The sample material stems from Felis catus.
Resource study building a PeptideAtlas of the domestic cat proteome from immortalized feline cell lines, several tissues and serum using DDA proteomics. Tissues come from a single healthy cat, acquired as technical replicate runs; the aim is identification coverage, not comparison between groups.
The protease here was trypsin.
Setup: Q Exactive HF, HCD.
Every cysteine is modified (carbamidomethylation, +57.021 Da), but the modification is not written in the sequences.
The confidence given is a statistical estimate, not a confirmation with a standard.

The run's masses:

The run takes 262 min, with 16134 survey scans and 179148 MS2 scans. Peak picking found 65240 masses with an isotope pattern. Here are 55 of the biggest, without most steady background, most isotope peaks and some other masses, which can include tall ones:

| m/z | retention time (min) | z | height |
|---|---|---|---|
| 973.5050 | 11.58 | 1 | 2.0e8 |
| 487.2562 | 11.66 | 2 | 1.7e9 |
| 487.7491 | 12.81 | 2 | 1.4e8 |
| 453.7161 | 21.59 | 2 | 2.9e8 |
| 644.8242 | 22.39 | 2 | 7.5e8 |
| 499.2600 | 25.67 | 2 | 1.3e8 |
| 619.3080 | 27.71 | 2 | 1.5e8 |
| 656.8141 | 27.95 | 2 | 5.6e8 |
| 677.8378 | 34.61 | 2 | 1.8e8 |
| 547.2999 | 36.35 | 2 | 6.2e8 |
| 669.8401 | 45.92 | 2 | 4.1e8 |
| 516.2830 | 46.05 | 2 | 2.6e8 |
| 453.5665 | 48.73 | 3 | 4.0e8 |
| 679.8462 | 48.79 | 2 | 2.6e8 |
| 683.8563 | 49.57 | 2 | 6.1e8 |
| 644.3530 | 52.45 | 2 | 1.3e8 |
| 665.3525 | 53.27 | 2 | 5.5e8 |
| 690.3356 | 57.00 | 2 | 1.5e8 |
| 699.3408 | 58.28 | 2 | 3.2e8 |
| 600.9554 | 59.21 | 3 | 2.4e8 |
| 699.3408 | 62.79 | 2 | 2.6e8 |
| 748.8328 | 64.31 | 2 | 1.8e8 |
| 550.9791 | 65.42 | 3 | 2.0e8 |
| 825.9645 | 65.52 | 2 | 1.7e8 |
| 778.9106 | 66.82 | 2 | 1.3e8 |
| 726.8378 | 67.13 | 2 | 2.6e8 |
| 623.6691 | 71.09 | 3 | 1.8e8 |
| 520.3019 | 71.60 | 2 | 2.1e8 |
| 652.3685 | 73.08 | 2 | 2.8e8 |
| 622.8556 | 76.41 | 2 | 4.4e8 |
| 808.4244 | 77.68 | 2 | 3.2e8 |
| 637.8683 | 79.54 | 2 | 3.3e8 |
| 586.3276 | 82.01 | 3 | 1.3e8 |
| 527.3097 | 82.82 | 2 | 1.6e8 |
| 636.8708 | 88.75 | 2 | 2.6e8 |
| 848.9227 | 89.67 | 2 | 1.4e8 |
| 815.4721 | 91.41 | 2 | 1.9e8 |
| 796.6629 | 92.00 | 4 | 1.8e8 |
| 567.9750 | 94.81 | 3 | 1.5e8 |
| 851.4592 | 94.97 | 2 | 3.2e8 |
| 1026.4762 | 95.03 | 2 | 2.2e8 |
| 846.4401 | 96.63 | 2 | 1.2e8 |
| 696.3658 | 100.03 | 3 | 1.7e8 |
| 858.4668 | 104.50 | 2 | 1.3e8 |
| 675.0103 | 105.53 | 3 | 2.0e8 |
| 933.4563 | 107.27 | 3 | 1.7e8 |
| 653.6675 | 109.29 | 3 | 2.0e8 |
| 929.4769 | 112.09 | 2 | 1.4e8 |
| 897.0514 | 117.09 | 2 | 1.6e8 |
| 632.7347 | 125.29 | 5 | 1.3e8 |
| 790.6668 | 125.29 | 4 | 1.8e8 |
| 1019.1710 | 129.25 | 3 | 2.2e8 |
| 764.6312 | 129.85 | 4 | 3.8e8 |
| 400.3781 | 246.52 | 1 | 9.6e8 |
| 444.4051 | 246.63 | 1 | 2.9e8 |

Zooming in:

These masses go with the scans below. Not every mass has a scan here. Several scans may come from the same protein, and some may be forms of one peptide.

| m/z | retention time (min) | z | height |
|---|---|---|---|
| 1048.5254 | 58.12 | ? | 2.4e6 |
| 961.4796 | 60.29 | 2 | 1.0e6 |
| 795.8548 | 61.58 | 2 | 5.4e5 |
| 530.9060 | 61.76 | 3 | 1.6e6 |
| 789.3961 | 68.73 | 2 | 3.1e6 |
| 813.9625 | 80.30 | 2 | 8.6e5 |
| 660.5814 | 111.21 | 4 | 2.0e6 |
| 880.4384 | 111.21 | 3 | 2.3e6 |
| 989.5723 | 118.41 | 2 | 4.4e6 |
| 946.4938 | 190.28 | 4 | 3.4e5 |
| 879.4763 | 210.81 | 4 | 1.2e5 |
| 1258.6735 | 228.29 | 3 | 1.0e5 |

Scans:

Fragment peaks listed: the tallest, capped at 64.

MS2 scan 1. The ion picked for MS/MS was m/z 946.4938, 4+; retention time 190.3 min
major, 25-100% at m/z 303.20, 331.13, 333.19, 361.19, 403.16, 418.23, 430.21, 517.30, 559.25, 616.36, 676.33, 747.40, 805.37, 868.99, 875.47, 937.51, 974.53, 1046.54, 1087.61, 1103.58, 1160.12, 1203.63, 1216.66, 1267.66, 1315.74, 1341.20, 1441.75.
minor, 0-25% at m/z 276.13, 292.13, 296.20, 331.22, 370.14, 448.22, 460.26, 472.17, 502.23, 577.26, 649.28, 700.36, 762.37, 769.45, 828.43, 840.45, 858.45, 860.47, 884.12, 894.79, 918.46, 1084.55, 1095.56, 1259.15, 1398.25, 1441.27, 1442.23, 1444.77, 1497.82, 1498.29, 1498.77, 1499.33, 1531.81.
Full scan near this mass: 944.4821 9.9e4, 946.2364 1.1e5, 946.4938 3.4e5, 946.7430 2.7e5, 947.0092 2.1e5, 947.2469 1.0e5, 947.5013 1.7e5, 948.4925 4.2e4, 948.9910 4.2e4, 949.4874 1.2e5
Call: SITN[+0.9840]DSAVLSLFQSINSMHPQLLELLNQLDERR
Conf.: 45%
Other contenders: SITNDSAVLSLFQSINSMHPQLLELLNQLDERR selected as M+1 45%
A deamidated peptide is hard to tell from a heavier isotope of the unmodified one.
Protein: Hepatocyte growth factor-regulated tyrosine kinase substrate (HGS, A0ABI7ZP91)
Matched peaks for the leading candidate: 868.99 [y14^2] | 1103.58 [y18^2] | 1203.63 [y20^2] | 1341.20 [y22^2] | 1046.54 [y17^2] | 1267.66 [y21^2] | 1160.12 [y19^2] | 937.51 [y15^2] | 1259.15 [y21-NH3^2] | 1441.27 [y24^2] | 460.26 [y3] | 1497.82 [y25^2] | 1084.55 [b11-H2O] | 860.47 [y14-NH3^2] | 331.22 [y2]

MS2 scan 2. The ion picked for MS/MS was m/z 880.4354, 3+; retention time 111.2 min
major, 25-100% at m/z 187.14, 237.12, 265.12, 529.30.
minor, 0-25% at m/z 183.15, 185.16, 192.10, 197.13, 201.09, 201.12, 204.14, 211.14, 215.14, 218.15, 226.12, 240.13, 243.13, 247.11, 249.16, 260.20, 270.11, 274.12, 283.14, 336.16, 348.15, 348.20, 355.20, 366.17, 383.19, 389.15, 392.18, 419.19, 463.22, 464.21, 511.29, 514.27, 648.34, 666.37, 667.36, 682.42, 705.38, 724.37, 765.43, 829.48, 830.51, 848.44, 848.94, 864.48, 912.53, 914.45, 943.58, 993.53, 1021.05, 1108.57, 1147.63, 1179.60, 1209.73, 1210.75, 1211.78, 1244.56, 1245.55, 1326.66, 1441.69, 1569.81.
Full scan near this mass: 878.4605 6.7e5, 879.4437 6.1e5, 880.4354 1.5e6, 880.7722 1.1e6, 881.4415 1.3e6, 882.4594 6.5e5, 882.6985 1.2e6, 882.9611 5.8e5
Call: TYTAYLDLEKDFADEVVHPGDLK
Conf.: 99%
Protein: Tyrosine--tRNA ligase (YARS1, A0ABI8AN20)
Matched peaks: 237.12 [a2] | 529.30 [y5] | 265.12 [b2] | 260.20 [y2] | 215.14 [internal LE-CO] | 666.37 [y6] | 463.22 [internal AYLD] | 270.11 [internal PGD] | 348.15 [b3-H2O] | 419.19 [b4-H2O] | 392.18 [internal YLD] | 336.16 [internal YTA] | 383.19 [internal PGDL] | 648.34 [y6-H2O] | 1441.69 [y13] | 1179.60 [y11] | 366.17 [b3] | 1108.57 [y10] | 243.13 [internal LE] | 1569.81 [y14] | 765.43 [y7] | 1326.66 [y12] | 993.53 [y9] | 247.11 [b2-H2O] | 864.48 [y8] | 511.29 [y5-H2O]

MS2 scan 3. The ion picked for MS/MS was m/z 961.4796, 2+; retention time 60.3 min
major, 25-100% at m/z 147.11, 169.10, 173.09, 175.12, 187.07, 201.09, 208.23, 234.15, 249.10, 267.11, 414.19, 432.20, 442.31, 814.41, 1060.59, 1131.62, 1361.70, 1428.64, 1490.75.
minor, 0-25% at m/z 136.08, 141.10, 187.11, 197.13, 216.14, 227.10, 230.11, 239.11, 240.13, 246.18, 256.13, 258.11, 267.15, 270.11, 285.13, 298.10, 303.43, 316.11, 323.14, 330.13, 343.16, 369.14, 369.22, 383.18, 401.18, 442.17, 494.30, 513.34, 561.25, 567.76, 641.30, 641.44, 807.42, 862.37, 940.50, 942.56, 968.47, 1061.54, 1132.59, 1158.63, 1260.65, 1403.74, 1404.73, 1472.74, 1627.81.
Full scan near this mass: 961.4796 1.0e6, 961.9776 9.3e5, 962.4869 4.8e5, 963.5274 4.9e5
Call: FFHETEAPRPTDFLSK
Conf.: 99%
Protein: NADH dehydrogenase [ubiquinone] 1 alpha subcomplex subunit 6 (NDUFA6, A0ABI7ZHZ0)
Matched peaks: 432.20 [b3] | 1361.70 [y12] | 1490.75 [y13] | 201.09 [internal EA] | 267.11 [internal HE] | 234.15 [y2] | 814.41 [y14^2] | 414.19 [b3-H2O] | 1060.59 [y9] | 173.09 [internal EA-CO] | 147.11 [y1] | 1131.62 [y10] | 169.10 [internal AP] | 1428.64 [b12] | 249.10 [internal HE-H2O] | 239.11 [internal HE-CO] | 1472.74 [y13-H2O] | 561.25 [b4] | 285.13 [internal FH] | 1260.65 [y11] | 267.15 [a2] | 1627.81 [y14] | 494.30 [y4] | 862.37 [b7] | 807.42 [y7] | 141.10 [internal AP-CO] | 216.14 [y2-H2O]

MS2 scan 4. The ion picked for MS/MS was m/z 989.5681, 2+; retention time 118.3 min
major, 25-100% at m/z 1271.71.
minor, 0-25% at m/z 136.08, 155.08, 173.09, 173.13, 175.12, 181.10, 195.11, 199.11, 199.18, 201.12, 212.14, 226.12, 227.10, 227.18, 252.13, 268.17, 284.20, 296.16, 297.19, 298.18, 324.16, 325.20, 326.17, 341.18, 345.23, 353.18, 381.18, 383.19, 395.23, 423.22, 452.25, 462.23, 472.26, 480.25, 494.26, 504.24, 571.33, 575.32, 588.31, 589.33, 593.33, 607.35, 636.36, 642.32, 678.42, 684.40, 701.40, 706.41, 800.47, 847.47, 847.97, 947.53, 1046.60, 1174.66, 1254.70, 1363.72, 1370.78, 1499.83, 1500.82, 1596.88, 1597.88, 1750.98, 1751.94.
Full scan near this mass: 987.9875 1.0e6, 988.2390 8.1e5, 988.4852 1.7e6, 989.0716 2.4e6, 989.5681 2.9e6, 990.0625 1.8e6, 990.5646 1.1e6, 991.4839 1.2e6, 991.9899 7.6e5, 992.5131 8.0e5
Call: no peptide assigned
Several fragments fit a peptide of similar m/z: LLGPPEVPGAVFVLGGEGLR, 2+, precursor 989.06. Ions: 175.12 [y1] | 227.18 [b2] | 284.20 [b3] | 345.23 [y3] | 588.31 [y6] | 607.35 [b6] | 701.40 [y7] | 706.41 [b7] | 947.53 [y9] | 1046.60 [y10] | 1174.66 [y12] | 1271.71 [y13] | 1370.78 [y14] | 1596.88 [y16]

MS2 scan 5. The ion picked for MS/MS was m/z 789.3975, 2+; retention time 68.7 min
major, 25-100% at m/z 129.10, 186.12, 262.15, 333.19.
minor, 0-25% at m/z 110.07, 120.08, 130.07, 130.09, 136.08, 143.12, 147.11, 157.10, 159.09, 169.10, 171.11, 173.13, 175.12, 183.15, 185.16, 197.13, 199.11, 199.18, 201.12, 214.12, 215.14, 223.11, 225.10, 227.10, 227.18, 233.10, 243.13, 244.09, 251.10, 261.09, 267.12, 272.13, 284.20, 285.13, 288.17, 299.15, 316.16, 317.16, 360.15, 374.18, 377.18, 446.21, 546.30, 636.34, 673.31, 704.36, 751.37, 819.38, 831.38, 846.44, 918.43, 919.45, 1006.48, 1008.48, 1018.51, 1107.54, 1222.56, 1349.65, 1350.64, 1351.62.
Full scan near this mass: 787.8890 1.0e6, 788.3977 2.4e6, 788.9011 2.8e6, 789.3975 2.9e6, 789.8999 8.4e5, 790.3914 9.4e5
Call: GKMELEETINVWK selected as M+1
Conf.: 85%
Protein: NADH dehydrogenase [ubiquinone] 1 alpha subcomplex subunit 6 (NDUFA6, A0ABI7ZHZ0)
Matched peaks: 129.10 [y1-H2O] | 186.12 [b2] | 333.19 [y2] | 159.09 [immonium W] | 147.11 [y1] | 317.16 [b3] | 169.10 [b2-NH3] | 130.09 [y1-NH3] | 546.30 [y4] | 299.15 [b3-H2O] | 1018.51 [y8] | 918.43 [b8] | 374.18 [internal MEL] | 316.16 [y2-NH3] | 446.21 [b4]

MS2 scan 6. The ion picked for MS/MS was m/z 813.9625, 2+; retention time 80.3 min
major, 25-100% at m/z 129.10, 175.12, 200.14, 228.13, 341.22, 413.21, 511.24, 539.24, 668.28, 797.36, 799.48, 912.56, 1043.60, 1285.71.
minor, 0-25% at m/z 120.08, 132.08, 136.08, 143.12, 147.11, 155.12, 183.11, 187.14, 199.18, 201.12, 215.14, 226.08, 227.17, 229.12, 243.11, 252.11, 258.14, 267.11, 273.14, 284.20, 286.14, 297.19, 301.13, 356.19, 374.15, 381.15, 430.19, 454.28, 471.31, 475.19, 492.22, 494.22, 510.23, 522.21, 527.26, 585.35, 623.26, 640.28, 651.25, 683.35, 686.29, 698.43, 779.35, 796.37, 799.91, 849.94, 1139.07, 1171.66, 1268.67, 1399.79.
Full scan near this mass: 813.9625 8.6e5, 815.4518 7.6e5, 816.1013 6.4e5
Call: unknown

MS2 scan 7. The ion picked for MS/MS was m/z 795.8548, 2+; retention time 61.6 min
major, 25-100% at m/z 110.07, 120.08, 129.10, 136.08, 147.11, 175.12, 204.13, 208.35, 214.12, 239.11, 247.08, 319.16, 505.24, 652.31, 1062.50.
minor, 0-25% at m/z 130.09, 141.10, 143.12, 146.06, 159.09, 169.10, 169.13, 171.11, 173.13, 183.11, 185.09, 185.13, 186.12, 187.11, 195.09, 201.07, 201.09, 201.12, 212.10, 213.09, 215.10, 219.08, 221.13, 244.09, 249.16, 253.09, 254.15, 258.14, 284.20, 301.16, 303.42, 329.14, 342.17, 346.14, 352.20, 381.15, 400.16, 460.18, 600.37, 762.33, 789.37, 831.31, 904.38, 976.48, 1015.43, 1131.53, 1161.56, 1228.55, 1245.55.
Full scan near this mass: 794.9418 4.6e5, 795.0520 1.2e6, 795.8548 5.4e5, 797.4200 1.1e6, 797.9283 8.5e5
Call: MDVNVQDHFWDGK
Conf.: 99%
Protein: Stimulator of chondrogenesis 1 (SCRG1, A0ABI7WQ91)
Matched peaks: 129.10 [y1-H2O] | 247.08 [b2] | 110.07 [immonium H] | 204.13 [y2] | 147.11 [y1] | 120.08 [immonium F] | 214.12 [internal VN] | 319.16 [y3] | 505.24 [y4] | 652.31 [y5] | 186.12 [y2-H2O] | 130.09 [y1-NH3] | 346.14 [b3] | 219.08 [a2] | 789.37 [y6] | 460.18 [b4] | 244.09 [internal QD] | 1015.43 [y8-NH3] | 215.10 [internal DV] | 904.38 [y7] | 400.16 [internal DHF] | 329.14 [internal DVN] | 159.09 [immonium W] | 1131.53 [y9] | 342.17 [internal NVQ] | 381.15 [internal QDH] | 1228.55 [y10-NH3] | 187.11 [y2-NH3] | 301.16 [y3-H2O] | 1245.55 [y10] | 253.09 [internal DH]

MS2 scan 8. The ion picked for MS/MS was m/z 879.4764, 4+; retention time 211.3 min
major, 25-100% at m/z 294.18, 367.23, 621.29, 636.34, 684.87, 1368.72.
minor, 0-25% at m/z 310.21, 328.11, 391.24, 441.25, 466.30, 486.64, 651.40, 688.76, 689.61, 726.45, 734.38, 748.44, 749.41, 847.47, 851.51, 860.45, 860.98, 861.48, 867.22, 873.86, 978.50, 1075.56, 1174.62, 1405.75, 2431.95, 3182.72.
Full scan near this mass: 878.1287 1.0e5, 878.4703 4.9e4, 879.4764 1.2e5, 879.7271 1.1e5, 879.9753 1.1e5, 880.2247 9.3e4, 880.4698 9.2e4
Call: PLVGVFLWGVAHSINELSQVPPPVMLLPDDFK
Conf.: 90%
Protein: Phosphatidylinositol 5-phosphate 4-kinase type-2 gamma (PIP4K2C, A0ABI7Z5Z7)
Matched peaks: 636.34 [y11^2] | 684.87 [y12^2] | 1368.72 [y12] | 294.18 [y2] | 621.29 [y5] | 367.23 [b4] | 978.50 [y8] | 466.30 [b5] | 734.38 [y6] | 1174.62 [y10] | 726.45 [b7] | 860.45 [b16^2] | 441.25 [internal PVML] | 310.21 [b3] | 847.47 [y7] | 328.11 [internal PDD]

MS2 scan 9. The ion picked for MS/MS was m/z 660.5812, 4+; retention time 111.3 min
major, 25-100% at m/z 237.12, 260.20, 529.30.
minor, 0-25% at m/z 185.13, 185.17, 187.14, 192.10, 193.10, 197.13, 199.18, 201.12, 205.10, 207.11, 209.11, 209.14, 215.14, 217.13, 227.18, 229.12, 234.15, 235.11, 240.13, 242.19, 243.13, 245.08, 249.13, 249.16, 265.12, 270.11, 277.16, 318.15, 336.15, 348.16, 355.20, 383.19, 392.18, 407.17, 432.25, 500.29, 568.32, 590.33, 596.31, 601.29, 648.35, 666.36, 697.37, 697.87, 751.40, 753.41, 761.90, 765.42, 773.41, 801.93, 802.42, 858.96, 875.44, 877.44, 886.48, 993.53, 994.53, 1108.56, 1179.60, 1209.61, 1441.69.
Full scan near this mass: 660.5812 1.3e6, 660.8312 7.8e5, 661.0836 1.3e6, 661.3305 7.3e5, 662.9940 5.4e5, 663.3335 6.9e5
Same neutral mass as scan 2, at another charge and at about the same time. Shared peaks include scan 2's y2, y5, y6, y7, y9, y10, y11 and y13.
Call: TYTAYLDLEKDFADEVVHPGDLK
Conf.: 90%
Protein: Tyrosine--tRNA ligase (YARS1, A0ABI8AN20)
Matched peaks: 237.12 [a2] | 529.30 [y5] | 260.20 [y2] | 270.11 [internal PGD] | 265.12 [b2] | 666.36 [y6] | 249.16 [internal YL-CO] | 207.11 [internal AY-CO] | 201.12 [internal LD-CO] | 383.19 [internal PGDL] | 229.12 [internal LD] | 336.15 [internal YTA] | 392.18 [internal YLD] | 235.11 [internal AY] | 993.53 [y9] | 994.53 [y9 iso1] | 215.14 [internal LE-CO] | 765.42 [y7] | 1441.69 [y13] | 648.35 [y6-H2O] | 407.17 [internal HPGD] | 1108.56 [y10] | 348.16 [b3-H2O] | 1179.60 [y11] | 243.13 [internal LE] | 318.15 [internal YTA-H2O] | 245.08 [internal DE] | 277.16 [internal YL] | 432.25 [y4] | 242.19 [y2-H2O]

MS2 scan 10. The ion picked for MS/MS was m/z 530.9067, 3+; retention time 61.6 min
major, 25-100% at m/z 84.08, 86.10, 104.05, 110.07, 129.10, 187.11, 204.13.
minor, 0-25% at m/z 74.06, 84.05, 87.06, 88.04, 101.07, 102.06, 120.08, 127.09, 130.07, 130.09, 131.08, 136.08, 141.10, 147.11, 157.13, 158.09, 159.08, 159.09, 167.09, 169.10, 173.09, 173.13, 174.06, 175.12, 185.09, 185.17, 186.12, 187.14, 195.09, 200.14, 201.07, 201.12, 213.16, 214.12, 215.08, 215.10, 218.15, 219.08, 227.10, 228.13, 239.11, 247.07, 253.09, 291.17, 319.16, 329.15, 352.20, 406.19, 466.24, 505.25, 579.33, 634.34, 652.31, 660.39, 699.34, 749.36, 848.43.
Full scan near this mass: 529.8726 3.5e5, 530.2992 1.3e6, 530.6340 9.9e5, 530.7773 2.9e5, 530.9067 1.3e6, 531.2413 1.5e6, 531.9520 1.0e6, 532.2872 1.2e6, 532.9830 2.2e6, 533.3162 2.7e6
Same neutral mass as scan 7, at another charge and at about the same time. Shared peaks include that scan's b2, y1, y2, y3 and y5.
Call: MDVNVQDHFWDGK
Conf.: 99%
Protein: Stimulator of chondrogenesis 1 (SCRG1, A0ABI7WQ91)
Matched peaks: 104.05 [immonium M] | 129.10 [y1-H2O] | 110.07 [immonium H] | 84.08 [immonium K-NH3] | 187.11 [y2-NH3] | 204.13 [y2] | 147.11 [y1] | 120.08 [immonium F] | 186.12 [y2-H2O] | 130.09 [y1-NH3] | 247.07 [b2] | 84.05 [immonium Q-NH3] | 219.08 [a2] | 101.07 [immonium Q] | 329.15 [internal DVN] | 74.06 [y1^2] | 319.16 [y3] | 87.06 [immonium N] | 652.31 [y5] | 88.04 [immonium D] | 159.09 [immonium W]

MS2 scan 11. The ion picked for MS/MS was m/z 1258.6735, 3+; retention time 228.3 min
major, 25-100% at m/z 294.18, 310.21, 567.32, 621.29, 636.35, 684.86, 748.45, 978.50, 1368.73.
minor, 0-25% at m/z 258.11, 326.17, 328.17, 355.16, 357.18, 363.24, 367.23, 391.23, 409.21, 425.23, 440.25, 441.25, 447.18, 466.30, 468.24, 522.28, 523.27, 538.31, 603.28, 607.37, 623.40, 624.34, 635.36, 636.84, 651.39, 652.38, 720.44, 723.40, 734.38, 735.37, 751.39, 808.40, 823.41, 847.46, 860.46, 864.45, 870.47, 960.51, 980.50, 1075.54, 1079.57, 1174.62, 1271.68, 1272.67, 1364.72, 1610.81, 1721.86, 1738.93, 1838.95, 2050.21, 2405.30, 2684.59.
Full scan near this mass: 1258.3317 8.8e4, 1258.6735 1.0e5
Call: AADPLVGVFLWGVAHSINELSQVPPPVMLLPDDFK selected as M+2
Conf.: 70%
Other contenders: AADPLVGVFLWGVAHSIN[+0.9840]ELSQVPPPVMLLPDDFK selected as M+1 15%
A deamidated peptide is hard to tell from a heavier isotope of the unmodified one.
Protein: Phosphatidylinositol 5-phosphate 4-kinase type-2 gamma (PIP4K2C, A0ABI7Z5Z7)
Matched peaks for the leading candidate: 1368.73 [y12] | 621.29 [y5] | 567.32 [b6] | 294.18 [y2] | 636.35 [y11^2] | 684.86 [y12^2] | 310.21 [internal PLV] | 978.50 [y8] | 522.28 [internal PPPVM] | 391.23 [internal VPPP] | 468.24 [b5] | 635.36 [internal PPPVML] | 1271.68 [y11] | 1174.62 [y10] | 466.30 [internal PLVGV] | 734.38 [y6] | 651.39 [internal PPVMLL] | 723.40 [b8] | 355.16 [b4] | 538.31 [internal PPVML] | 326.17 [internal DPL] | 441.25 [internal PVML] | 409.21 [y3] | 624.34 [b7] | 847.46 [y7] | 980.50 [b19-NH3^2] | 357.18 [internal INE] | 328.17 [internal PVM] | 367.23 [internal PLVG] | 258.11 [b3] | 870.47 [b9] | 440.25 [a5] | 603.28 [y5-H2O]

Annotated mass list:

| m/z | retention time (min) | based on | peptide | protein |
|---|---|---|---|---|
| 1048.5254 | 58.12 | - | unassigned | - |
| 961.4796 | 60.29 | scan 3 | FFHETEAPRPTDFLSK | NDUFA6 |
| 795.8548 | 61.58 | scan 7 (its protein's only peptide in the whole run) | MDVNVQDHFWDGK | SCRG1 (rests on one peptide) |
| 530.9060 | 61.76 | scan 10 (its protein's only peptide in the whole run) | MDVNVQDHFWDGK | SCRG1 (rests on one peptide) |
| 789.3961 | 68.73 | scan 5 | GKMELEETINVWK selected as M+1 | NDUFA6 |
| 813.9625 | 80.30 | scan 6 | unassigned | - |
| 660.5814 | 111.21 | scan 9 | TYTAYLDLEKDFADEVVHPGDLK | YARS1 |
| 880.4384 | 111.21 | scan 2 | TYTAYLDLEKDFADEVVHPGDLK | YARS1 |
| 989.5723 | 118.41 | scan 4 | unassigned | - |
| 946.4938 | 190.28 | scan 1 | SITN[+0.9840]DSAVLSLFQSINSMHPQLLELLNQLDERR (uncertain) | HGS |
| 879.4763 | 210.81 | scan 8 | PLVGVFLWGVAHSINELSQVPPPVMLLPDDFK | PIP4K2C |
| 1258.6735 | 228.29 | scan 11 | AADPLVGVFLWGVAHSINELSQVPPPVMLLPDDFK selected as M+2 (uncertain) | PIP4K2C |

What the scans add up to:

- Scans 3 and 5: 2 peptides of NADH dehydrogenase [ubiquinone] 1 alpha subcomplex subunit 6 (NDUFA6, A0ABI7ZHZ0). These scans cover residues 86-98 and 106-121 of its 128 residues.
- Scans 8 and 11: 2 peptides of Phosphatidylinositol 5-phosphate 4-kinase type-2 gamma (PIP4K2C, A0ABI7Z5Z7). These scans cover residues 43-77 of its 421 residues.